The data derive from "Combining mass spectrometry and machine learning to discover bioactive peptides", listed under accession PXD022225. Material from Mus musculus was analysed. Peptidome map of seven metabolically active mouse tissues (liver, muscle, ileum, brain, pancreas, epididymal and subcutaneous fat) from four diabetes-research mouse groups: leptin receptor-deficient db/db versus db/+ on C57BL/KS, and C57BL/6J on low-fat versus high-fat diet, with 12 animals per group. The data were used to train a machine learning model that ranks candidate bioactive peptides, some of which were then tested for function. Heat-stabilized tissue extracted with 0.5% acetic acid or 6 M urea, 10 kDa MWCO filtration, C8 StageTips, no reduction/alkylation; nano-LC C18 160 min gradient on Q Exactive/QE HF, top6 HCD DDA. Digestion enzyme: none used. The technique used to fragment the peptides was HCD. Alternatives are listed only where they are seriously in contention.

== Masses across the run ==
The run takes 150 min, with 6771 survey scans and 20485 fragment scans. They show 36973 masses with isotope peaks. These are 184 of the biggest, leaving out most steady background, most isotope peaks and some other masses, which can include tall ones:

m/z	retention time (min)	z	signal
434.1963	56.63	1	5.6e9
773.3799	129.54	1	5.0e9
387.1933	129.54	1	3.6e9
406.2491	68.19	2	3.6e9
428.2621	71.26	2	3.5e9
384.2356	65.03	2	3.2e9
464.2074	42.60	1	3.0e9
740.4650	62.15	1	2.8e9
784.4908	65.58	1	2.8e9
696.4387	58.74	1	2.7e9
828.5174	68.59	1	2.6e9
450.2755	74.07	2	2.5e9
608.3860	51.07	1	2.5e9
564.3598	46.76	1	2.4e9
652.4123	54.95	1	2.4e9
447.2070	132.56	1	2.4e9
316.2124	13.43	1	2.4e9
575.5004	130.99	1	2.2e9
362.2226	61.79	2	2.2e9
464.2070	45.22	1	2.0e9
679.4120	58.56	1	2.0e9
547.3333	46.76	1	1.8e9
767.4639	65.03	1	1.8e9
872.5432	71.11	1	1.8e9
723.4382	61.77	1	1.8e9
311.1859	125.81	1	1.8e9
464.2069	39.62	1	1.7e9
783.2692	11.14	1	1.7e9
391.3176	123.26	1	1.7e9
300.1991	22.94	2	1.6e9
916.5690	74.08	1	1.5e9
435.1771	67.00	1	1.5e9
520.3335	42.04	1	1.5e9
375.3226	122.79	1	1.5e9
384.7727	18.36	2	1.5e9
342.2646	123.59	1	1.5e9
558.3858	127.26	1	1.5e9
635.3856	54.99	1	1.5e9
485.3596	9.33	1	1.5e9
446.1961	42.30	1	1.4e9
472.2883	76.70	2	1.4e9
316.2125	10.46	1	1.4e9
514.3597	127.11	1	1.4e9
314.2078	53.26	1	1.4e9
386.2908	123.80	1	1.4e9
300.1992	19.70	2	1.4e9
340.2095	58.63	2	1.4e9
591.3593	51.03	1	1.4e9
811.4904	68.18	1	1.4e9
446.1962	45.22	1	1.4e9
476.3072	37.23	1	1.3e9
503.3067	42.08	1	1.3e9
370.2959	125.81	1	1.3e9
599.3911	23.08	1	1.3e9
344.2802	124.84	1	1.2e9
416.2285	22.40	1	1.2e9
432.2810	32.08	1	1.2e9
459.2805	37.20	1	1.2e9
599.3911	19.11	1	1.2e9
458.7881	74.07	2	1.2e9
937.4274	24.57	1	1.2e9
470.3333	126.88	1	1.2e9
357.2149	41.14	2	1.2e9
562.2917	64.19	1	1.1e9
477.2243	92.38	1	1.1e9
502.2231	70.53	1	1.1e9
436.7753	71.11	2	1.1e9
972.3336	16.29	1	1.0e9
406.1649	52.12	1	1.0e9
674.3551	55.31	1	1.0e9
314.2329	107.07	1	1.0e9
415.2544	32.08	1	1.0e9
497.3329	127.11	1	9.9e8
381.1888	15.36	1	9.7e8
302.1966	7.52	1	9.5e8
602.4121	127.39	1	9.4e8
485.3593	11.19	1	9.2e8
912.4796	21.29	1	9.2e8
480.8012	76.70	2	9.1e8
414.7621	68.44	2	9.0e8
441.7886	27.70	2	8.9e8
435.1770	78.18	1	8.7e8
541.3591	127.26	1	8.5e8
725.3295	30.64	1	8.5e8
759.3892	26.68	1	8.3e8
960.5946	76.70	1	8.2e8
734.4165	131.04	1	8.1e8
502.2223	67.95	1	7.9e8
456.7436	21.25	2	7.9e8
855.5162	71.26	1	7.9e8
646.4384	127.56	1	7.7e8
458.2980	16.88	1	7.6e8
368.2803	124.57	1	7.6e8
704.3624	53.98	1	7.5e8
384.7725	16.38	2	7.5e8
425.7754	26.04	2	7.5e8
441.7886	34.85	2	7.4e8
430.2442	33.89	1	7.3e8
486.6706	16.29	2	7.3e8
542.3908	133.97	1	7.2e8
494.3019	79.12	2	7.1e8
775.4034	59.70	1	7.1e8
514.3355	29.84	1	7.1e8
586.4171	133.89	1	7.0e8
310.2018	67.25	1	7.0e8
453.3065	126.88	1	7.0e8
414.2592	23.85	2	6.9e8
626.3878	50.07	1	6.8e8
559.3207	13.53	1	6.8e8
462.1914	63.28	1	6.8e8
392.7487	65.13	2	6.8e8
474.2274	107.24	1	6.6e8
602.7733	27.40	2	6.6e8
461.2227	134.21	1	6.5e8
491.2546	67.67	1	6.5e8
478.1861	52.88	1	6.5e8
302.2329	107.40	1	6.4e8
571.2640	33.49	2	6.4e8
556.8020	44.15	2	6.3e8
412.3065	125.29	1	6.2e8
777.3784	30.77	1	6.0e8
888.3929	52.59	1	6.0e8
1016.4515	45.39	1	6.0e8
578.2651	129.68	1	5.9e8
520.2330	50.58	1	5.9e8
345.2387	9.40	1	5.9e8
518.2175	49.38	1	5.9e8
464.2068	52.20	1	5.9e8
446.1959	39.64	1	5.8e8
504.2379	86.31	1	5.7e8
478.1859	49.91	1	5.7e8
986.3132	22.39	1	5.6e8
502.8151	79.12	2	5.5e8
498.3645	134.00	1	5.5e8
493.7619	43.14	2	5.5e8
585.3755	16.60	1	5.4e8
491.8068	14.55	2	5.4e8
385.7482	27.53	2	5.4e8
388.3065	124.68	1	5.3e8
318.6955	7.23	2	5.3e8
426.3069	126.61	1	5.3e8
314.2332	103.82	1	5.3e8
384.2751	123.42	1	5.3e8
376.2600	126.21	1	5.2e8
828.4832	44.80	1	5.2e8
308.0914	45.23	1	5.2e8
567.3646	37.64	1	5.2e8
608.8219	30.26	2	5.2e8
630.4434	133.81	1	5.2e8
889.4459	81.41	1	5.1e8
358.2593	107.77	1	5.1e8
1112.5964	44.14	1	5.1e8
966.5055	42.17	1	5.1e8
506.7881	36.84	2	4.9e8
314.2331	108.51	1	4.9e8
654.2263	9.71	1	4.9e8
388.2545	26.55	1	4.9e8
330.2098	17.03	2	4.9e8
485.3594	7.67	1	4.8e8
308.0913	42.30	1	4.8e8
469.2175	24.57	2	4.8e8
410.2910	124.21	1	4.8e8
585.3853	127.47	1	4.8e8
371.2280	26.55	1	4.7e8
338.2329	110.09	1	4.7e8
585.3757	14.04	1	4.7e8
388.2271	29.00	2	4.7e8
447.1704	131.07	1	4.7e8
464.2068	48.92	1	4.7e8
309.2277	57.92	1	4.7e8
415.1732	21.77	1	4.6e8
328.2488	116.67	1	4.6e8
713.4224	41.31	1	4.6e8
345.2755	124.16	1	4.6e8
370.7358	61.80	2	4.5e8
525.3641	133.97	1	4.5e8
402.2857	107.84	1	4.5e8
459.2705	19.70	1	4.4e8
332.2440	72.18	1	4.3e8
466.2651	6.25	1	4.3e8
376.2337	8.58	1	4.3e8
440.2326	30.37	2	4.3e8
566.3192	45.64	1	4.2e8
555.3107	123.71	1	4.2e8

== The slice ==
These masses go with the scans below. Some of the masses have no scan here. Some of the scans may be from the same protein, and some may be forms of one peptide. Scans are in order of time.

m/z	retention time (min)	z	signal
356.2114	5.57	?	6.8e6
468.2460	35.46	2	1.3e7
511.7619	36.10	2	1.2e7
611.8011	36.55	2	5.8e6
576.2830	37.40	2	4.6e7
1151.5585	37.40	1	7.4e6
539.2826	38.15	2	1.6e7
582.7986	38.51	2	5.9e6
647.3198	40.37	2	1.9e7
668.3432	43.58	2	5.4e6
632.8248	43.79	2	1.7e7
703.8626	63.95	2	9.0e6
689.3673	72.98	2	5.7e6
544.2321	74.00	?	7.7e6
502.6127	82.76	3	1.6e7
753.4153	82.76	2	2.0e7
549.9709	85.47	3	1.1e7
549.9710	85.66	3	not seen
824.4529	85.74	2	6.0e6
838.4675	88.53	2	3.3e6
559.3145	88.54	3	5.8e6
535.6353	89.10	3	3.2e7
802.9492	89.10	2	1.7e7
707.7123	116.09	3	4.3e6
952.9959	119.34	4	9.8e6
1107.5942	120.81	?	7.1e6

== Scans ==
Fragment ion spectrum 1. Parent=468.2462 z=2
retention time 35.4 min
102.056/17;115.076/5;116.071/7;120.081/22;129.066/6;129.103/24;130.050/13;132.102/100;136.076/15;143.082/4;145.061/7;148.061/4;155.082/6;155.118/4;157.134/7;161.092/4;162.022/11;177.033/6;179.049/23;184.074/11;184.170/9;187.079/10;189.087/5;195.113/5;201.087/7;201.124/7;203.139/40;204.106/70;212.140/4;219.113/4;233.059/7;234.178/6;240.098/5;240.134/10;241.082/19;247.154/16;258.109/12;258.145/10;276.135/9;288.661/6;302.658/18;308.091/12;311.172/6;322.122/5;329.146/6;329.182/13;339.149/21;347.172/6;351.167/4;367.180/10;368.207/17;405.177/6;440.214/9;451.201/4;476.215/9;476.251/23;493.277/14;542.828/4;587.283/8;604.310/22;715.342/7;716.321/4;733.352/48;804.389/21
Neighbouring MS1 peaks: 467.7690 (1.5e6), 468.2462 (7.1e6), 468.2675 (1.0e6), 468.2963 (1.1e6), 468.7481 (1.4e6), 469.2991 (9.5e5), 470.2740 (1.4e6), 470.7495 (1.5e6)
Peak annotations: [(132.102, "y1+"), (203.139, "y2+"), (258.145, "b2+"), (329.182, "b3+"), (476.251, "b4+"), (604.310, "b5+"), (302.658, "b5++"), (733.352, "b6+"), (367.180, "b6++"), (804.389, "b7+"), (240.134, "b2-H2O+"), (311.172, "b3-H2O+"), (587.283, "b5-NH3+"), (715.342, "b6-H2O+"), (716.321, "b6-NH3+"), (201.087, "int. EA"), (219.113, "int. AF"), (240.098, "int. QE-H2O"), (258.109, "int. QE"), (276.135, "int. FQ"), (329.146, "int. QEA"), (347.172, "int. AFQ"), (405.177, "int. FQE"), (476.215, "int. EAFQ"), (102.056, "Imm-E"), (120.081, "Imm-F")]
Best candidate: KEAFQEAL
Estimated probability: 99%

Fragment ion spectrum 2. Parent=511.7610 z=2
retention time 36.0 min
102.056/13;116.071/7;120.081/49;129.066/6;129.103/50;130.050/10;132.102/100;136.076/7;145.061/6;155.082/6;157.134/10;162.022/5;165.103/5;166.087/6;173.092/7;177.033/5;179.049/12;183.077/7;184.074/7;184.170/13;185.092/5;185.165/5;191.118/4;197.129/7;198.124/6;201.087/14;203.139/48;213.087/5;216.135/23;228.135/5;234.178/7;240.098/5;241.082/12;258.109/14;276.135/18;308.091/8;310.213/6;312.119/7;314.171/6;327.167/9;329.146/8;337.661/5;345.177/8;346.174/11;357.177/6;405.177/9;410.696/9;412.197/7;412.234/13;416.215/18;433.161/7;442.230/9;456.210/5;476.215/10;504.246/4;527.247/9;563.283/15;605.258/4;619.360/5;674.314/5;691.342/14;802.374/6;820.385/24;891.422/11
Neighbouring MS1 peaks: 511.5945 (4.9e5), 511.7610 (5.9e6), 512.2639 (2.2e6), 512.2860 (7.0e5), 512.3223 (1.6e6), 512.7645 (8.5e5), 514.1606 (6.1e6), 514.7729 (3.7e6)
Relative to scan 1, this peptide measures about 87.03 Da heavier. Shared peaks include that scan's y1+ and y2+. Moved by the same mass, divided by the ion's charge: scan 1's b2+ to 345.177 (b3+ here), b3+ to 416.215 (b4+ here), b4+ to 563.283 (b5+ here), b5+ to 691.342 (b6+ here), b5++ to 346.174 (b6++ here).
Peak annotations: [(132.102, "y1+"), (203.139, "y2+"), (216.135, "b2+"), (345.177, "b3+"), (416.215, "b4+"), (563.283, "b5+"), (691.342, "b6+"), (346.174, "b6++"), (820.385, "b7+"), (410.696, "b7++"), (891.422, "b8+"), (314.171, "y3-H2O+"), (442.230, "y4-H2O+"), (198.124, "b2-H2O+"), (327.167, "b3-H2O+"), (674.314, "b6-NH3+"), (337.661, "b6-NH3++"), (802.374, "b7-H2O+"), (173.092, "int. EA-CO"), (183.077, "int. EA-H2O"), (201.087, "int. EA"), (240.098, "int. QE-H2O"), (258.109, "int. QE"), (276.135, "int. FQ"), (329.146, "int. QEA"), (405.177, "int. FQE"), (476.215, "int. EAFQ"), (102.056, "Imm-E"), (120.081, "Imm-F")]
Best candidate: SKEAFQEAL
Estimated probability: 99%

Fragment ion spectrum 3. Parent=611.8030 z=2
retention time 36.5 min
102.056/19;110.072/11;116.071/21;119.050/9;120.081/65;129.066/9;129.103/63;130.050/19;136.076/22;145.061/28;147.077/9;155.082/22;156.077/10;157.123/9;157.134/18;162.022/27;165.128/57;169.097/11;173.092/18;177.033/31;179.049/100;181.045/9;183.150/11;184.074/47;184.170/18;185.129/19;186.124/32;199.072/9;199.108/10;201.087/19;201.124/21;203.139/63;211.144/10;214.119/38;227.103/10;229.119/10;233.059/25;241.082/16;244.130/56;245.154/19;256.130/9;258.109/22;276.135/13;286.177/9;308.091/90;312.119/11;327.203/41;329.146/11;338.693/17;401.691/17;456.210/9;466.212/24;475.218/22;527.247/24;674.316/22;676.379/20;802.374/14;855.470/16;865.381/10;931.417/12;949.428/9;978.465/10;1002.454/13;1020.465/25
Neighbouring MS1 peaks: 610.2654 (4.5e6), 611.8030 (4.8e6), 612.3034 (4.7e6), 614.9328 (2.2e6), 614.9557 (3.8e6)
Peak annotations: [(203.139, "y2+"), (949.428, "b8+"), (475.218, "b8++"), (1020.465, "b9+"), (185.129, "y2-H2O+"), (199.072, "b2-H2O+"), (456.210, "b4-H2O+"), (527.247, "b5-H2O+"), (674.316, "b6-H2O+"), (802.374, "b7-H2O+"), (401.691, "b7-H2O++"), (931.417, "b8-H2O+"), (466.212, "b8-H2O++"), (1002.454, "b9-H2O+"), (102.056, "a1+"), (329.146, "int. QEA"), (120.081, "Imm-F")]
Best candidate: ESKEAFQEALA
Estimated probability: 60%

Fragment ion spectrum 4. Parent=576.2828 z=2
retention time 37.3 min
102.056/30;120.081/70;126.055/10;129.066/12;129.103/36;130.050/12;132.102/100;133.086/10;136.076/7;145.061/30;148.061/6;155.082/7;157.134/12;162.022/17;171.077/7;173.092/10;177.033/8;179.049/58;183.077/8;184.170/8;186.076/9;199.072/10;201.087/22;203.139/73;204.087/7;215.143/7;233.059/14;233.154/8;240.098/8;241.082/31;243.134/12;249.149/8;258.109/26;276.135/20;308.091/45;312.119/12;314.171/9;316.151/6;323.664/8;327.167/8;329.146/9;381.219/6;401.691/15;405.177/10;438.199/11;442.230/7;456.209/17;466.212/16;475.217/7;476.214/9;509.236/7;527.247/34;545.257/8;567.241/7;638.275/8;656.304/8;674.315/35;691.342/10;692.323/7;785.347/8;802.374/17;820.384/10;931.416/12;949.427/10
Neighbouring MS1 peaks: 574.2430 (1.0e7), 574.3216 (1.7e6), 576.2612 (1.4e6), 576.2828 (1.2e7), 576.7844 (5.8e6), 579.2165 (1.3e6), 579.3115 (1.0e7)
Relative to scan 2, the neutral mass is about 129.04 Da heavier. Recurring here: that scan's y1+ and y2+. Shifted by that mass, divided by the ion's charge: scan 2's b4+ to 545.257 (b5+ here), b5+ to 692.323 (b6+ here), b6+ to 820.384 (b7+ here), b7+ to 949.427 (b8+ here), b7++ to 475.217 (b8++ here).
Peak annotations: [(132.102, "y1+"), (203.139, "y2+"), (545.257, "b5+"), (692.323, "b6+"), (820.384, "b7+"), (949.427, "b8+"), (475.217, "b8++"), (314.171, "y3-H2O+"), (442.230, "y4-H2O+"), (199.072, "b2-H2O+"), (327.167, "b3-H2O+"), (456.209, "b4-H2O+"), (527.247, "b5-H2O+"), (674.315, "b6-H2O+"), (802.374, "b7-H2O+"), (401.691, "b7-H2O++"), (931.416, "b8-H2O+"), (466.212, "b8-H2O++"), (102.056, "a1+"), (173.092, "int. EA-CO"), (183.077, "int. EA-H2O"), (201.087, "int. EA"), (240.098, "int. QE-H2O"), (258.109, "int. QE"), (276.135, "int. FQ"), (329.146, "int. QEA"), (405.177, "int. FQE"), (476.214, "int. EAFQ"), (120.081, "Imm-F")]
Best candidate: ESKEAFQEAL
Estimated probability: 99%

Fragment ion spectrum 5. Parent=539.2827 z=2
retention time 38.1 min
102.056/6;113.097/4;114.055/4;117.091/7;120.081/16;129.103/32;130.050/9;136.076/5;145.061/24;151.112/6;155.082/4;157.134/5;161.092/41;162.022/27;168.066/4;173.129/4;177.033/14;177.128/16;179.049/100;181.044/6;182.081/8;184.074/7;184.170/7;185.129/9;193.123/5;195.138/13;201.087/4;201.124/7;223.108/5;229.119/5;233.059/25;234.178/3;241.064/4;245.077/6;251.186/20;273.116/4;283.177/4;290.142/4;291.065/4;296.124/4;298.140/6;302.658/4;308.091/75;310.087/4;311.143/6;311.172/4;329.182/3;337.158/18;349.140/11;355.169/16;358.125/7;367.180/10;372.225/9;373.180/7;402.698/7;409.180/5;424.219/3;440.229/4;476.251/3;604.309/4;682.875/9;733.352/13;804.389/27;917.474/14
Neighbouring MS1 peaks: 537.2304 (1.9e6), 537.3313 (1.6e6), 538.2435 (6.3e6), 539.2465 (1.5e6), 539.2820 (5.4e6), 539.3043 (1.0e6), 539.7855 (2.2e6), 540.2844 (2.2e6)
Relative to scan 1, this peptide measures about 142.07 Da heavier. Shared peaks include that scan's b3+, b4+, b5+, b5++, b6+, b6++ and b7+.
Peak annotations: [(161.092, "y2+"), (329.182, "b3+"), (476.251, "b4+"), (604.309, "b5+"), (302.658, "b5++"), (733.352, "b6+"), (367.180, "b6++"), (804.389, "b7+"), (402.698, "b7++"), (917.474, "b8+"), (311.172, "b3-H2O+"), (102.056, "Imm-E"), (120.081, "Imm-F")]
Best candidate: KEAFQEALAA
Estimated probability: 99%

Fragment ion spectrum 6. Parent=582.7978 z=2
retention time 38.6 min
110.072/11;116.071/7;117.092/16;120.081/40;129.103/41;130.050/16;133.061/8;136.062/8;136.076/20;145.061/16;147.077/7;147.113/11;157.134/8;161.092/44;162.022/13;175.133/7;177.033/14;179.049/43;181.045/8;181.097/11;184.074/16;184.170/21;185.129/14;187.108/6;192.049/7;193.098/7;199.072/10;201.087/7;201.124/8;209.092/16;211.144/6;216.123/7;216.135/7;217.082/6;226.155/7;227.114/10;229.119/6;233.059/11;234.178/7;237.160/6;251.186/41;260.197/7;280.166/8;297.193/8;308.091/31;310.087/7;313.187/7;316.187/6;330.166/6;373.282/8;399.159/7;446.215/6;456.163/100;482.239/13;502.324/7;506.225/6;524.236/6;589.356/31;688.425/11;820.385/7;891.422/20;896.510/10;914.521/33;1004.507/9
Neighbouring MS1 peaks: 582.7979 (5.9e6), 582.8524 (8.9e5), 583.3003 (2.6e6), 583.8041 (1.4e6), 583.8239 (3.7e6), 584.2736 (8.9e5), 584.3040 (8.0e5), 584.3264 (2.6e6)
Relative to scan 5, the neutral mass is about 87.03 Da heavier. The peaks in common include that scan's y2+. Moved by the same mass, divided by the ion's charge: that scan's b6+ to 820.385 (b7+ here), b7+ to 891.422 (b8+ here), b7++ to 446.215 (b8++ here), b8+ to 1004.507 (b9+ here).
Peak annotations: [(161.092, "y2+"), (216.135, "b2+"), (820.385, "b7+"), (891.422, "b8+"), (446.215, "b8++"), (1004.507, "b9+"), (120.081, "Imm-F")]
Best candidate: SKEAFQEALAA
Estimated probability: 90%

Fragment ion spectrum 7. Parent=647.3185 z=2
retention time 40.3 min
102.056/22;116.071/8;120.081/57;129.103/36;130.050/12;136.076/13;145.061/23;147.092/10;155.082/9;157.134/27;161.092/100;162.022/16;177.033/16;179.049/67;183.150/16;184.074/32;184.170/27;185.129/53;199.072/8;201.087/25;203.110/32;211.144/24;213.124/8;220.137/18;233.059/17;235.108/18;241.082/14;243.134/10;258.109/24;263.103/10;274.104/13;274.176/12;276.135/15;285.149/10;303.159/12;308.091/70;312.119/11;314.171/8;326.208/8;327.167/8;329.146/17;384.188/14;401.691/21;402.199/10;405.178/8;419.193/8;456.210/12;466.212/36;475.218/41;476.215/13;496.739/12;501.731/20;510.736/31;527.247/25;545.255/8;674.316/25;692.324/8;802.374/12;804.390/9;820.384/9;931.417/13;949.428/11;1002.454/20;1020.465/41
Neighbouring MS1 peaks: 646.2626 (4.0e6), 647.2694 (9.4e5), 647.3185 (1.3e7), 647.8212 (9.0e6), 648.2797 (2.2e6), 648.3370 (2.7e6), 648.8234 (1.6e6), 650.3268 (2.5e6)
Compared with scan 6, this peptide measures about 129.04 Da heavier. The peaks in common include that scan's y2+. Moved by the same mass, divided by the ion's charge: that scan's b7+ to 949.428 (b8+ here), b8+ to 1020.465 (b9+ here), b8++ to 510.736 (b9++ here).
Peak annotations: [(161.092, "y2+"), (274.176, "y3+"), (545.255, "b5+"), (692.324, "b6+"), (820.384, "b7+"), (949.428, "b8+"), (475.218, "b8++"), (1020.465, "b9+"), (510.736, "b9++"), (199.072, "b2-H2O+"), (327.167, "b3-H2O+"), (456.210, "b4-H2O+"), (527.247, "b5-H2O+"), (674.316, "b6-H2O+"), (802.374, "b7-H2O+"), (401.691, "b7-H2O++"), (931.417, "b8-H2O+"), (466.212, "b8-H2O++"), (1002.454, "b9-H2O+"), (501.731, "b9-H2O++"), (102.056, "a1+"), (157.134, "int. AL-CO"), (185.129, "int. AL"), (201.087, "int. EA"), (258.109, "int. QE"), (276.135, "int. FQ"), (314.171, "int. EAL"), (329.146, "int. QEA"), (405.178, "int. FQE"), (476.215, "int. EAFQ"), (120.081, "Imm-F")]
Best candidate: ESKEAFQEALAA
Estimated probability: 99%

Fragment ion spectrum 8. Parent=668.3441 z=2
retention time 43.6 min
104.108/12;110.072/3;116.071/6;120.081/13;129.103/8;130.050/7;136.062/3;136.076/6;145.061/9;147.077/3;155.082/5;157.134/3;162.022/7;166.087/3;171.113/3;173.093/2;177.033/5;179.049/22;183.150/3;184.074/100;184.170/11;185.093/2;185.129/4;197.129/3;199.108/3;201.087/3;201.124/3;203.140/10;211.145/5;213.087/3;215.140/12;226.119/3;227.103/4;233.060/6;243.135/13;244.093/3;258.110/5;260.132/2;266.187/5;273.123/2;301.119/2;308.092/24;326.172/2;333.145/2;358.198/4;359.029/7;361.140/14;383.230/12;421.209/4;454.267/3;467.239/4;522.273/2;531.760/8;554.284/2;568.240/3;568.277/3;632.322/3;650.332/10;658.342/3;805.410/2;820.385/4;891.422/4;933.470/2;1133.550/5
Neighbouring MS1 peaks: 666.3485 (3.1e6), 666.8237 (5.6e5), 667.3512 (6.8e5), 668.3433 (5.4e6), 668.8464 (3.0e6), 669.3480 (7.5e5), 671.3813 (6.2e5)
Peak annotations: [(203.140, "y2+"), (243.135, "b2+"), (658.342, "b6+"), (805.410, "b7+"), (933.470, "b8+"), (467.239, "b8++"), (531.760, "b9++"), (1133.550, "b10+"), (185.129, "y2-H2O+"), (215.140, "a2+"), (120.081, "Imm-F")]
Best candidate: IESKEAFQEALA
Estimated probability: 99%

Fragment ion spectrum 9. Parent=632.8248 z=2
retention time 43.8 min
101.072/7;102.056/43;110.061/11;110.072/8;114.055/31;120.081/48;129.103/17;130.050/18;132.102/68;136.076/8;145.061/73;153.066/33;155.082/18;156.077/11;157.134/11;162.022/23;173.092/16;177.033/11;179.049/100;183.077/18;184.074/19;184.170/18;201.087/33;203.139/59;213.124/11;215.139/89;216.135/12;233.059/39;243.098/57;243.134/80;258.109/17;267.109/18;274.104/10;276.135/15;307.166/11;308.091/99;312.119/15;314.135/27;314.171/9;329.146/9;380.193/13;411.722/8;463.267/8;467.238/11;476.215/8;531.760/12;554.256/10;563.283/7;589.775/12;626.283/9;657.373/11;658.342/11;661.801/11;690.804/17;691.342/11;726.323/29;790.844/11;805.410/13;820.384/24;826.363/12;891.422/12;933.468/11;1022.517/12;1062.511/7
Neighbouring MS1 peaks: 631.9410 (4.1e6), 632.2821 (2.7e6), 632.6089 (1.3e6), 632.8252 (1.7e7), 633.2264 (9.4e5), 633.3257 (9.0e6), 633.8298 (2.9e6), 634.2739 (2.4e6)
Relative to scan 8, this peptide measures about 71.04 Da lighter. The peaks in common include scan 8's b2+, b6+, b7+, b8+, b8++ and b9++. Moved by the same mass: that scan's b10+ to 1062.511 (b9+ here), y2+ to 132.102 (y1+ here).
Peak annotations: [(132.102, "y1+"), (203.139, "y2+"), (1022.517, "y9+"), (243.134, "b2+"), (658.342, "b6+"), (805.410, "b7+"), (933.468, "b8+"), (467.238, "b8++"), (1062.511, "b9+"), (531.760, "b9++"), (314.171, "y3-H2O+"), (215.139, "a2+"), (329.146, "int. QEA"), (476.215, "int. EAFQ"), (101.072, "Imm-Q"), (102.056, "Imm-E"), (120.081, "Imm-F")]
Best candidate: IESKEAFQEAL
Estimated probability: 99%

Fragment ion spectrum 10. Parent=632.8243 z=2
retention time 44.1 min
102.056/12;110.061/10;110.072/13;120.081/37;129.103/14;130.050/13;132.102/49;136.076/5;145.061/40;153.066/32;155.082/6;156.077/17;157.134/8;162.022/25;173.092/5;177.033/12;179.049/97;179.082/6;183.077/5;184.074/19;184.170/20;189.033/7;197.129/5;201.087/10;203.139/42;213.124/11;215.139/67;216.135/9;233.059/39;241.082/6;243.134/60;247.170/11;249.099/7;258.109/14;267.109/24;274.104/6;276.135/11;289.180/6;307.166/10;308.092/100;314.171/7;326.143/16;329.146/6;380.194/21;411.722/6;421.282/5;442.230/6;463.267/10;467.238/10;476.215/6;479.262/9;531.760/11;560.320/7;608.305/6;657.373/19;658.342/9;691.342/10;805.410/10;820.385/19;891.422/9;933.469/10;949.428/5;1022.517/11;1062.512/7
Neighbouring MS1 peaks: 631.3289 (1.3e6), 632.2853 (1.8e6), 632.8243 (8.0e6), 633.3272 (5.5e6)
The same precursor as scan 9 and at about the same time. The peaks in common include that scan's b7+, b8+, b8++, b9+, b9++, y1+, y2+ and y9+.
Peak annotations: [(132.102, "y1+"), (203.139, "y2+"), (1022.517, "y9+"), (243.134, "b2+"), (658.342, "b6+"), (805.410, "b7+"), (933.469, "b8+"), (467.238, "b8++"), (1062.512, "b9+"), (531.760, "b9++"), (314.171, "y3-H2O+"), (442.230, "y4-H2O+"), (215.139, "a2+"), (329.146, "int. QEA"), (476.215, "int. EAFQ"), (102.056, "Imm-E"), (120.081, "Imm-F")]
Best candidate: IESKEAFQEAL
Estimated probability: 99%

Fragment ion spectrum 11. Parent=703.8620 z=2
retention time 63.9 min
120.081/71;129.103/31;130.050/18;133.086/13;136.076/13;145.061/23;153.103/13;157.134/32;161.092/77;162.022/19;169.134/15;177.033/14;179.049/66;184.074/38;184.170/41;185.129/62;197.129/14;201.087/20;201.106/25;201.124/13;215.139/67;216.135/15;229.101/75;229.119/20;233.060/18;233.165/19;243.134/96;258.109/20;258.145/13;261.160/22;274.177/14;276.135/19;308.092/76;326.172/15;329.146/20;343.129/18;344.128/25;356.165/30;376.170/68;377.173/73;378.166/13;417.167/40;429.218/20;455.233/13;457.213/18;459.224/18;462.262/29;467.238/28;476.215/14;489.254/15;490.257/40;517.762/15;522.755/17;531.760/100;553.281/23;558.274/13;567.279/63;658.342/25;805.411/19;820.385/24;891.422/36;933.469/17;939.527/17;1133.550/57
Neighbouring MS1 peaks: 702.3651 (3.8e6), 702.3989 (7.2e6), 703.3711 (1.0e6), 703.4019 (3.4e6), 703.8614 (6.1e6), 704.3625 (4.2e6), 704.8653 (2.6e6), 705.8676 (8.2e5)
Against scan 8, this peptide measures about 71.04 Da heavier. The peaks in common include that scan's b2+, b6+, b7+, b8+, b8++, b9++ and b10+. Moved by the same mass: scan 8's y2+ to 274.177 (y3+ here).
Peak annotations: [(161.092, "y2+"), (274.177, "y3+"), (243.134, "b2+"), (658.342, "b6+"), (805.411, "b7+"), (933.469, "b8+"), (467.238, "b8++"), (531.760, "b9++"), (1133.550, "b10+"), (567.279, "b10++"), (522.755, "b9-H2O++"), (558.274, "b10-H2O++"), (215.139, "a2+"), (329.146, "int. QEA"), (476.215, "int. EAFQ"), (120.081, "Imm-F")]
Best candidate: IESKEAFQEALAA
Estimated probability: 99%

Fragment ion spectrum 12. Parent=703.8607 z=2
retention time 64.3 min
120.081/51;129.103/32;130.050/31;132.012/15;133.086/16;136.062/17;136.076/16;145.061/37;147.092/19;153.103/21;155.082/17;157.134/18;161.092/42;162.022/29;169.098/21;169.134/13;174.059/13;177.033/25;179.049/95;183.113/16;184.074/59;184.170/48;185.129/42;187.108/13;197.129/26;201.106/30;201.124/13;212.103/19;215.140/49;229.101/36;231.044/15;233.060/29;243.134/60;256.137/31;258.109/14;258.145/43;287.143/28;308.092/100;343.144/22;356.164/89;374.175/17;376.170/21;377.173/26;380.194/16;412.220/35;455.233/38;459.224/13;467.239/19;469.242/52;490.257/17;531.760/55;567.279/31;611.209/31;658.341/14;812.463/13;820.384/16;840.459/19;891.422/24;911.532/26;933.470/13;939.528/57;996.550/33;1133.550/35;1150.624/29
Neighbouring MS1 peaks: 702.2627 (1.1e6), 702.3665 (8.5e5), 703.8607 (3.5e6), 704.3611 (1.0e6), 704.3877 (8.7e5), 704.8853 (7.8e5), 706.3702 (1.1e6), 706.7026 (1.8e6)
Same precursor as scan 11 and at about the same time. The peaks in common include scan 11's b2+, b6+, b8+, b8++, b9++, b10+, b10++ and y2+.
Peak annotations: [(161.092, "y2+"), (243.134, "b2+"), (658.341, "b6+"), (933.470, "b8+"), (467.239, "b8++"), (531.760, "b9++"), (1133.550, "b10+"), (567.279, "b10++"), (215.140, "a2+"), (120.081, "Imm-F")]
Best candidate: IESKEAFQEALAA
Estimated probability: 99%

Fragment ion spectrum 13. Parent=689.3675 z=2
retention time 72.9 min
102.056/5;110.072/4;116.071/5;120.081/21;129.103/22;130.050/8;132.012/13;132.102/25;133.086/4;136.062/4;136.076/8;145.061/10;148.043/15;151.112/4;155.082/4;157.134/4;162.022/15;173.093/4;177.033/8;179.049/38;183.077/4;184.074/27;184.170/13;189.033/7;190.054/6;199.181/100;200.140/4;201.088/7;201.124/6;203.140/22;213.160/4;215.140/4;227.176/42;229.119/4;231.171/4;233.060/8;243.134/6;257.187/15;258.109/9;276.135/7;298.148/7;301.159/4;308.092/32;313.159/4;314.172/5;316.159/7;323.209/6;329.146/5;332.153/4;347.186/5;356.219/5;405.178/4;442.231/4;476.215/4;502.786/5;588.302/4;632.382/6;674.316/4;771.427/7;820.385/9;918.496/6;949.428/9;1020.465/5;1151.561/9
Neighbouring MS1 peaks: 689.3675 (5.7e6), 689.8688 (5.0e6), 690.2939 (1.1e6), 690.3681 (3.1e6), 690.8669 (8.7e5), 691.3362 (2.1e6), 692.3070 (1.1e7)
Relative to scan 9, the neutral mass is about 113.09 Da heavier. The peaks in common include that scan's y1+ and y2+. Shifted by that mass, divided by the ion's charge: scan 9's b2+ to 356.219 (b3+ here), b6+ to 771.427 (b7+ here), b7+ to 918.496 (b8+ here), b9++ to 588.302 (b10++ here).
Peak annotations: [(132.102, "y1+"), (203.140, "y2+"), (1151.561, "y10+"), (227.176, "b2+"), (356.219, "b3+"), (771.427, "b7+"), (918.496, "b8+"), (588.302, "b10++"), (314.172, "y3-H2O+"), (442.231, "y4-H2O+"), (199.181, "a2+"), (329.146, "int. QEA"), (405.178, "int. FQE"), (476.215, "int. EAFQ"), (102.056, "Imm-E"), (120.081, "Imm-F")]
Best candidate: LIESKEAFQEAL
Estimated probability: 99%

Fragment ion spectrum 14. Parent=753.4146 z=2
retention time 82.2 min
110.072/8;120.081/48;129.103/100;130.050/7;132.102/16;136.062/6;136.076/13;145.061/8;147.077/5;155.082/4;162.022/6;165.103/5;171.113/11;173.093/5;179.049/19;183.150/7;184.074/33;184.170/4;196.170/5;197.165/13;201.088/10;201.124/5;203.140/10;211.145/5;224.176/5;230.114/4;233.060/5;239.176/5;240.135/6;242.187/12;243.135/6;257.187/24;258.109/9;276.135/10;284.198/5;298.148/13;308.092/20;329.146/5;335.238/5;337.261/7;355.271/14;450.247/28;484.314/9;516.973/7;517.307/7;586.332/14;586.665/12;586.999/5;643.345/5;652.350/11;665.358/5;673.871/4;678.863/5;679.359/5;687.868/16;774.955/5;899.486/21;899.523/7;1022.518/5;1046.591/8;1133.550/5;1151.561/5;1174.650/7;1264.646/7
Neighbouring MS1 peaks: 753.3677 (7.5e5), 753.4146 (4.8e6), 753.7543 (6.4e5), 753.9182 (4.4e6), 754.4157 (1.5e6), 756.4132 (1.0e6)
Against scan 13, this peptide measures about 128.09 Da heavier. The peaks in common include that scan's y1+, y2+ and y10+. Moved by the same mass, divided by the ion's charge: scan 13's b2+ to 355.271 (b3+ here), b3+ to 484.314 (b4+ here), b7+ to 899.523 (b8+ here), b8+ to 1046.591 (b9+ here), b10++ to 652.350 (b11++ here).
Peak annotations: [(132.102, "y1+"), (203.140, "y2+"), (1022.518, "y9+"), (1151.561, "y10+"), (1264.646, "y11+"), (242.187, "b2+"), (355.271, "b3+"), (484.314, "b4+"), (899.523, "b8+"), (1046.591, "b9+"), (1174.650, "b10+"), (652.350, "b11++"), (687.868, "b12++"), (1133.550, "y10-H2O+"), (224.176, "b2-H2O+"), (337.261, "b3-H2O+"), (643.345, "b11-H2O++"), (678.863, "b12-H2O++"), (679.359, "b12-NH3++"), (329.146, "int. QEA"), (120.081, "Imm-F")]
Best candidate: KLIESKEAFQEAL
Estimated probability: 99%

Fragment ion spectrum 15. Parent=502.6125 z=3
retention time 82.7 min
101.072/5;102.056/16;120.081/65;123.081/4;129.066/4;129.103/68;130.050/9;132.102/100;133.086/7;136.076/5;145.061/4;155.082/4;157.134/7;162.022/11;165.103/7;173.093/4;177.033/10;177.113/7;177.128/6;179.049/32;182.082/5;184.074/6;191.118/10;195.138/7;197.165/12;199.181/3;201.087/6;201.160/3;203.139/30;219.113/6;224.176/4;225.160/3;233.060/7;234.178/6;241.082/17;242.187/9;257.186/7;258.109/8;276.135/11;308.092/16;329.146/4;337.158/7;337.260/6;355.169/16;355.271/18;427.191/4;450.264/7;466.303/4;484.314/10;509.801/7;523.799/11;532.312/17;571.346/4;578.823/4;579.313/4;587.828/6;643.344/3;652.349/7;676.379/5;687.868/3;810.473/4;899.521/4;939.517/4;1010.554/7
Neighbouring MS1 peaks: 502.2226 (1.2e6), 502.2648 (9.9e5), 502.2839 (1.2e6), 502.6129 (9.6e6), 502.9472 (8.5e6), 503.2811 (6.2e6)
Same neutral mass as scan 14, at another charge and at about the same time. Recurring here: scan 14's b2+, b3+, b4+, b8+, b11++, b12++, y1+ and y2+.
Peak annotations: [(132.102, "y1+"), (203.139, "y2+"), (242.187, "b2+"), (355.271, "b3+"), (484.314, "b4+"), (571.346, "b5+"), (899.521, "b8+"), (450.264, "b8++"), (523.799, "b9++"), (587.828, "b10++"), (652.349, "b11++"), (687.868, "b12++"), (224.176, "b2-H2O+"), (225.160, "b2-NH3+"), (337.260, "b3-H2O+"), (466.303, "b4-H2O+"), (810.473, "b7-H2O+"), (578.823, "b10-H2O++"), (579.313, "b10-NH3++"), (643.344, "b11-H2O++"), (173.093, "int. EA-CO"), (191.118, "int. AF-CO"), (201.087, "int. EA"), (219.113, "int. AF"), (258.109, "int. QE"), (276.135, "int. FQ"), (329.146, "int. QEA"), (101.072, "Imm-Q"), (102.056, "Imm-E"), (120.081, "Imm-F")]
Best candidate: KLIESKEAFQEAL
Estimated probability: 99%

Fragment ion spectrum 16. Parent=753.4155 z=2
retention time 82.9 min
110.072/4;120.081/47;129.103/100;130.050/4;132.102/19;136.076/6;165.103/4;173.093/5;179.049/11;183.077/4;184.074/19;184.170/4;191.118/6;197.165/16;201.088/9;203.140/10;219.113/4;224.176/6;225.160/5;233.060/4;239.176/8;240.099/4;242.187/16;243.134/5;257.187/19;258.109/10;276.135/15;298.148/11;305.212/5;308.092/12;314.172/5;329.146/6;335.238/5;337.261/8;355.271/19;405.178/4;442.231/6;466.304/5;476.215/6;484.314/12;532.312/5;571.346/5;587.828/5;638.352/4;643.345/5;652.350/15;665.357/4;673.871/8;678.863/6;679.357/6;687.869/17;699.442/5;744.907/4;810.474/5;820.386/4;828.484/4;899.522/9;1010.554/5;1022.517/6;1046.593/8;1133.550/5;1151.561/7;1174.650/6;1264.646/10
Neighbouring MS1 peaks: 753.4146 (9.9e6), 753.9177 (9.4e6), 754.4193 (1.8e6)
Same neutral mass as scan 15, in a different charge state and at about the same time. The peaks in common include scan 15's b4+, b5+, b8+, b10++, b11++, b12++, y1+ and y2+.
Peak annotations: [(132.102, "y1+"), (203.140, "y2+"), (1022.517, "y9+"), (1151.561, "y10+"), (1264.646, "y11+"), (242.187, "b2+"), (355.271, "b3+"), (484.314, "b4+"), (571.346, "b5+"), (699.442, "b6+"), (828.484, "b7+"), (899.522, "b8+"), (1046.593, "b9+"), (1174.650, "b10+"), (587.828, "b10++"), (652.350, "b11++"), (687.869, "b12++"), (314.172, "y3-H2O+"), (442.231, "y4-H2O+"), (1133.550, "y10-H2O+"), (224.176, "b2-H2O+"), (225.160, "b2-NH3+"), (337.261, "b3-H2O+"), (466.304, "b4-H2O+"), (810.474, "b7-H2O+"), (643.345, "b11-H2O++"), (678.863, "b12-H2O++"), (679.357, "b12-NH3++"), (744.907, "precursor-NH3++"), (173.093, "int. EA-CO"), (183.077, "int. EA-H2O"), (191.118, "int. AF-CO"), (201.088, "int. EA"), (219.113, "int. AF"), (240.099, "int. QE-H2O"), (243.134, "int. IE"), (258.109, "int. QE"), (276.135, "int. FQ"), (329.146, "int. QEA"), (405.178, "int. FQE"), (476.215, "int. EAFQ"), (120.081, "Imm-F")]
Best candidate: KLIESKEAFQEAL
Estimated probability: 99%

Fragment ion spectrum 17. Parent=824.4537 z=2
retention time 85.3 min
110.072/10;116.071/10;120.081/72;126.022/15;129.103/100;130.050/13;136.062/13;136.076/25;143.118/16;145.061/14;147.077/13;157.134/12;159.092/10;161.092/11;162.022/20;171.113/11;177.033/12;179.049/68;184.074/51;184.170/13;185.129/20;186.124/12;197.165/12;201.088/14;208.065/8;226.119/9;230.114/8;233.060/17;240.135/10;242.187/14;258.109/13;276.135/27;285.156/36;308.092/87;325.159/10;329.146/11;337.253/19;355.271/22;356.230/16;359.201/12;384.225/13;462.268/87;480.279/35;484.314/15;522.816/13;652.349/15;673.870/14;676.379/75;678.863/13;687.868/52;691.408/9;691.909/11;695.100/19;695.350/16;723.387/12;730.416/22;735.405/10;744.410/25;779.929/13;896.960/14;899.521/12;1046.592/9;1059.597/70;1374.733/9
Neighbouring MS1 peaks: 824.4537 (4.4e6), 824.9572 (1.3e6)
Compared with scan 16, this peptide measures about 142.08 Da heavier. Shared peaks include scan 16's b2+, b3+, b4+, b8+, b9+, b11++ and b12++.
Peak annotations: [(161.092, "y2+"), (242.187, "b2+"), (355.271, "b3+"), (484.314, "b4+"), (899.521, "b8+"), (1046.592, "b9+"), (652.349, "b11++"), (1374.733, "b12+"), (687.868, "b12++"), (744.410, "b13++"), (779.929, "b14++"), (695.350, "y13-NH3++"), (678.863, "b12-H2O++"), (735.405, "b13-H2O++"), (329.146, "int. QEA"), (120.081, "Imm-F")]
Best candidate: KLIESKEAFQEALAA
Estimated probability: 99%

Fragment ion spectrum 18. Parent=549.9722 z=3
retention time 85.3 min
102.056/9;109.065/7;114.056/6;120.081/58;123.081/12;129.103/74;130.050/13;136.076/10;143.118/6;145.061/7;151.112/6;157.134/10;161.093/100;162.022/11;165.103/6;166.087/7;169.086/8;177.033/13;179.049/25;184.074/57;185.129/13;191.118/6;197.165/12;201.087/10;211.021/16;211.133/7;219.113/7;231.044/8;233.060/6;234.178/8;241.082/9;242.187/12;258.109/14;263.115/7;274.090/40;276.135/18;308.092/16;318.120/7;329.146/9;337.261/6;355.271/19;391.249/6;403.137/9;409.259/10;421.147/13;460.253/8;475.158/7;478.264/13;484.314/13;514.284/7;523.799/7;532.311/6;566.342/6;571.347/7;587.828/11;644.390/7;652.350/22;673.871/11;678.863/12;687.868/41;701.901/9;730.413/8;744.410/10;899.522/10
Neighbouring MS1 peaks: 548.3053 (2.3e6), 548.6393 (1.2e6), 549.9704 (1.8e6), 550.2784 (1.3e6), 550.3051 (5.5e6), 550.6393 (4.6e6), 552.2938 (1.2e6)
Same neutral mass as scan 17, in a different charge state and at about the same time. Recurring here: that scan's b2+, b3+, b4+, b8+, b11++, b12++, b13++ and y2+.
Peak annotations: [(161.093, "y2+"), (242.187, "b2+"), (355.271, "b3+"), (484.314, "b4+"), (571.347, "b5+"), (899.522, "b8+"), (523.799, "b9++"), (587.828, "b10++"), (652.350, "b11++"), (687.868, "b12++"), (744.410, "b13++"), (337.261, "b3-H2O+"), (678.863, "b12-H2O++"), (329.146, "int. QEA"), (102.056, "Imm-E"), (120.081, "Imm-F")]
Best candidate: KLIESKEAFQEALAA
Estimated probability: 99%

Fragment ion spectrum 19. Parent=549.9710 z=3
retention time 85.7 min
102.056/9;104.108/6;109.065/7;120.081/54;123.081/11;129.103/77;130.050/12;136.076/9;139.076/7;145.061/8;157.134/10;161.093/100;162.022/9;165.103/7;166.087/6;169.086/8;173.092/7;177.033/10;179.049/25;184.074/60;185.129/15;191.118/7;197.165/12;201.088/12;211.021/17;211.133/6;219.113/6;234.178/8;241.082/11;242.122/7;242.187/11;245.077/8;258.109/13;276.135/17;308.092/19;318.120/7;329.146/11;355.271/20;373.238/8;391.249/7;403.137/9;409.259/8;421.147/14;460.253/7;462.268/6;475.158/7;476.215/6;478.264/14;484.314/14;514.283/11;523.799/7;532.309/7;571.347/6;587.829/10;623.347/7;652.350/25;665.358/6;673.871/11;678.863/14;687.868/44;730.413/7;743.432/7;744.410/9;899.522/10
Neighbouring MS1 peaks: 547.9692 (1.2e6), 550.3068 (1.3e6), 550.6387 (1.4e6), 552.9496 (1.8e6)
Same neutral mass as scan 17, at another charge and at about the same time. Shared peaks include that scan's b2+, b3+, b4+, b8+, b11++, b12++, b13++ and y2+.
Peak annotations: [(161.093, "y2+"), (242.187, "b2+"), (355.271, "b3+"), (484.314, "b4+"), (571.347, "b5+"), (899.522, "b8+"), (523.799, "b9++"), (587.829, "b10++"), (652.350, "b11++"), (687.868, "b12++"), (744.410, "b13++"), (678.863, "b12-H2O++"), (329.146, "int. QEA"), (476.215, "int. EAFQ"), (102.056, "Imm-E"), (120.081, "Imm-F")]
Best candidate: KLIESKEAFQEALAA
Estimated probability: 99%

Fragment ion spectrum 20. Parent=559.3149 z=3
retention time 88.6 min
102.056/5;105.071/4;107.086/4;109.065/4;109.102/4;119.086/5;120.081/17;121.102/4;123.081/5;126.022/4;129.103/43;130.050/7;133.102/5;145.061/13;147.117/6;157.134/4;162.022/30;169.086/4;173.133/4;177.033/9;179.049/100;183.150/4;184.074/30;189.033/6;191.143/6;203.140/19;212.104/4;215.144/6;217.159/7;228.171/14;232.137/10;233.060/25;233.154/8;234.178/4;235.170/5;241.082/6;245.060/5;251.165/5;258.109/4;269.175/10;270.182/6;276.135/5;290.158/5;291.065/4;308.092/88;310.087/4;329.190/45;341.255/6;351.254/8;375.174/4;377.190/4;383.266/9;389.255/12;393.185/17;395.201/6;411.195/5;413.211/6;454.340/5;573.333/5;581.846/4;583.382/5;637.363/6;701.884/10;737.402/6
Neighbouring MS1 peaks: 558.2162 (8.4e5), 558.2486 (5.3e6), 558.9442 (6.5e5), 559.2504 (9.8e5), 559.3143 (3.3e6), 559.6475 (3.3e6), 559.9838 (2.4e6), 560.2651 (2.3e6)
Relative to scan 8, the neutral mass is about 340.25 Da heavier. Shared peaks include scan 8's y2+. Moved by the same mass, divided by the ion's charge: scan 8's b2+ to 583.382 (b5+ here), b8++ to 637.363 (b11++ here), b9++ to 701.884 (b12++ here).
Peak annotations: [(203.140, "y2+"), (228.171, "b2+"), (341.255, "b3+"), (454.340, "b4+"), (583.382, "b5+"), (573.333, "b10++"), (637.363, "b11++"), (701.884, "b12++"), (737.402, "b13++"), (102.056, "Imm-E"), (120.081, "Imm-F")]
Best candidate: VKLIESKEAFQEALA
Estimated probability: 90%

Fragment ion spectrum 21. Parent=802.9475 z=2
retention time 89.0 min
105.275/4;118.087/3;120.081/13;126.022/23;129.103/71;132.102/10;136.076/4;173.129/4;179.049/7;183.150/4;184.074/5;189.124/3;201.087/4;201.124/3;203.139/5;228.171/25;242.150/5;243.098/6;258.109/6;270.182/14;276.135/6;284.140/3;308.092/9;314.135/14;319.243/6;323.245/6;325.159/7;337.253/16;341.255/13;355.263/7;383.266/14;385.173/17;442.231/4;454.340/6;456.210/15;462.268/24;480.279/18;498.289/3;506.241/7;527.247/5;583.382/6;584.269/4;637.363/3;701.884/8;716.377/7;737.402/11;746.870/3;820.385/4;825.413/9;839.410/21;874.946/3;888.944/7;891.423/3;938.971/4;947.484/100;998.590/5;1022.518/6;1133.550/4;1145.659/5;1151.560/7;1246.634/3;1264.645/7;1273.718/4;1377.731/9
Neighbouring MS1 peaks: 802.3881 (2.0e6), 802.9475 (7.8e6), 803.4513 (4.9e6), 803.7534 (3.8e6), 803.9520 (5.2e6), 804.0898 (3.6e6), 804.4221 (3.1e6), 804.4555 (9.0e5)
Relative to scan 20, this peptide measures about 71.04 Da lighter. Shared peaks include that scan's b2+, b3+, b4+, b5+, b11++, b12++ and b13++. Moved by the same mass: that scan's y2+ to 132.102 (y1+ here).
Peak annotations: [(132.102, "y1+"), (203.139, "y2+"), (1022.518, "y9+"), (1151.560, "y10+"), (1264.645, "y11+"), (1377.731, "y12+"), (228.171, "b2+"), (341.255, "b3+"), (454.340, "b4+"), (583.382, "b5+"), (998.590, "b9+"), (1145.659, "b10+"), (1273.718, "b11+"), (637.363, "b11++"), (701.884, "b12++"), (737.402, "b13++"), (442.231, "y4-H2O+"), (1133.550, "y10-H2O+"), (1246.634, "y11-H2O+"), (323.245, "b3-H2O+"), (120.081, "Imm-F")]
Best candidate: VKLIESKEAFQEAL
Estimated probability: 99%

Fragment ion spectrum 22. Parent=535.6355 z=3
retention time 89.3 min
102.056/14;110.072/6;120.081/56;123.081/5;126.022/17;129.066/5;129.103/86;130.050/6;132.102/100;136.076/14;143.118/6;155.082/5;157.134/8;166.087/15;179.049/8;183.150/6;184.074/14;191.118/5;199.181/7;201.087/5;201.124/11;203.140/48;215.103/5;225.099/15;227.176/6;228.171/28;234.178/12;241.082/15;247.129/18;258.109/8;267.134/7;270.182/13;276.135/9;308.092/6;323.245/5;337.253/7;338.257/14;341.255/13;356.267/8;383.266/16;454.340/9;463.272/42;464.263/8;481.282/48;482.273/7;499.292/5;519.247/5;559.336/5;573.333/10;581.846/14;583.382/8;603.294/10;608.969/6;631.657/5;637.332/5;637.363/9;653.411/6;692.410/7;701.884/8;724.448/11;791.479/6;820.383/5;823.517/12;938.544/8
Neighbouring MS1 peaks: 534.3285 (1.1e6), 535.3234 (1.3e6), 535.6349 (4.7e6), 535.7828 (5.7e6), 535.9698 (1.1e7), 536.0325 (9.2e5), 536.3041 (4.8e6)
Same neutral mass as scan 21, in a different charge state and at about the same time. The peaks in common include that scan's b2+, b3+, b4+, b5+, b11++, b12++, y1+ and y2+.
Peak annotations: [(132.102, "y1+"), (203.140, "y2+"), (228.171, "b2+"), (341.255, "b3+"), (454.340, "b4+"), (583.382, "b5+"), (573.333, "b10++"), (637.363, "b11++"), (701.884, "b12++"), (323.245, "b3-H2O+"), (102.056, "Imm-E"), (120.081, "Imm-F")]
Best candidate: VKLIESKEAFQEAL
Estimated probability: 99%

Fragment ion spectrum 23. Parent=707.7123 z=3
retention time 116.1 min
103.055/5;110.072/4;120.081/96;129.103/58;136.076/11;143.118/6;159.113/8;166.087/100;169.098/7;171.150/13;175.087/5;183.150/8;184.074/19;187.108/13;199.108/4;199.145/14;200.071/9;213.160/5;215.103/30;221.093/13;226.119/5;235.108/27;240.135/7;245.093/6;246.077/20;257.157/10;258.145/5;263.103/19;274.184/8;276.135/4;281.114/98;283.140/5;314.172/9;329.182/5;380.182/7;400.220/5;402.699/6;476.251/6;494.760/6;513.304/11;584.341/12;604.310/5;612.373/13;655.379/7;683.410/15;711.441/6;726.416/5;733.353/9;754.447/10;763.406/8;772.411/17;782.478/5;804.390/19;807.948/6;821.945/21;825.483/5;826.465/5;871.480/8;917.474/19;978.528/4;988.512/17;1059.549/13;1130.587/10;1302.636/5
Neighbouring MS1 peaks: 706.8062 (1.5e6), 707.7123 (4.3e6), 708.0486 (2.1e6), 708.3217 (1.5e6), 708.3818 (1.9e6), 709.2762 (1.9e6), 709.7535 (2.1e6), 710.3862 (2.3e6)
Relative to scan 5, this peptide measures about 1043.56 Da heavier. Shared peaks include that scan's b3+, b4+, b5+, b6+, b7+, b7++ and b8+.
Peak annotations: [(166.087, "y1+"), (281.114, "y2+"), (380.182, "y3+"), (258.145, "b2+"), (329.182, "b3+"), (476.251, "b4+"), (604.310, "b5+"), (733.353, "b6+"), (804.390, "b7+"), (402.699, "b7++"), (917.474, "b8+"), (988.512, "b9+"), (494.760, "b9++"), (1059.549, "b10+"), (1130.587, "b11+"), (1302.636, "b13+"), (772.411, "b15++"), (821.945, "b16++"), (871.480, "b17++"), (978.528, "b19++"), (263.103, "y2-H2O+"), (240.135, "b2-H2O+"), (763.406, "b15-H2O++"), (171.150, "int. VV-CO"), (187.108, "int. VD-CO"), (199.145, "int. VV"), (213.160, "int. LV"), (215.103, "int. VD"), (276.135, "int. FQ"), (314.172, "int. EAL"), (120.081, "Imm-F")]
Best candidate: KEAFQEALAAAGDKLVVVDF
Estimated probability: 99%

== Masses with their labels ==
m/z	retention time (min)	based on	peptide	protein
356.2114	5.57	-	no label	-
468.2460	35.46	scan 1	KEAFQEAL	Txn
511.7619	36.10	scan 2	SKEAFQEAL	Txn
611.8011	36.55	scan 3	ESKEAFQEALA (uncertain)	Txn, if the peptide is right
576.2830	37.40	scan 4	ESKEAFQEAL	Txn
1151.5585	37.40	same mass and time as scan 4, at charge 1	ESKEAFQEAL	Txn
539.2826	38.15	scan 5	KEAFQEALAA	Txn
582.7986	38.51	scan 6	SKEAFQEALAA	Txn
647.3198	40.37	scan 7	ESKEAFQEALAA	Txn
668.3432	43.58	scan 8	IESKEAFQEALA	Txn
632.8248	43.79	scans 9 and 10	IESKEAFQEAL	Txn
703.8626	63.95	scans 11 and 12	IESKEAFQEALAA	Txn
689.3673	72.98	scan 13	LIESKEAFQEAL	Txn
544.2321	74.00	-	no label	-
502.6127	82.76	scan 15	KLIESKEAFQEAL	Txn
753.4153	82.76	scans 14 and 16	KLIESKEAFQEAL	Txn
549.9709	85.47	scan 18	KLIESKEAFQEALAA	Txn
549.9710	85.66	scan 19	KLIESKEAFQEALAA	Txn
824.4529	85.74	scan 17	KLIESKEAFQEALAA	Txn
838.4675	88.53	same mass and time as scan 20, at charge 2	VKLIESKEAFQEALA	Txn
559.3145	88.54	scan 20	VKLIESKEAFQEALA	Txn
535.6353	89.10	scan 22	VKLIESKEAFQEAL	Txn
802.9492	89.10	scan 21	VKLIESKEAFQEAL	Txn
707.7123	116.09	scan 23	KEAFQEALAAAGDKLVVVDF	Txn
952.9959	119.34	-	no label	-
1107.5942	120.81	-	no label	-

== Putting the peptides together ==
- Scans 1, 2, 4, 5, 6, 7, 8, 9, 10, 11, 12, 13, 14, 15, 16, 17, 18, 19, 20, 21, 22 and 23: 15 peptides of Thioredoxin (Txn, P10639). These scans cover residues 2-27 of its 105 residues. Scan 3 may belong here too.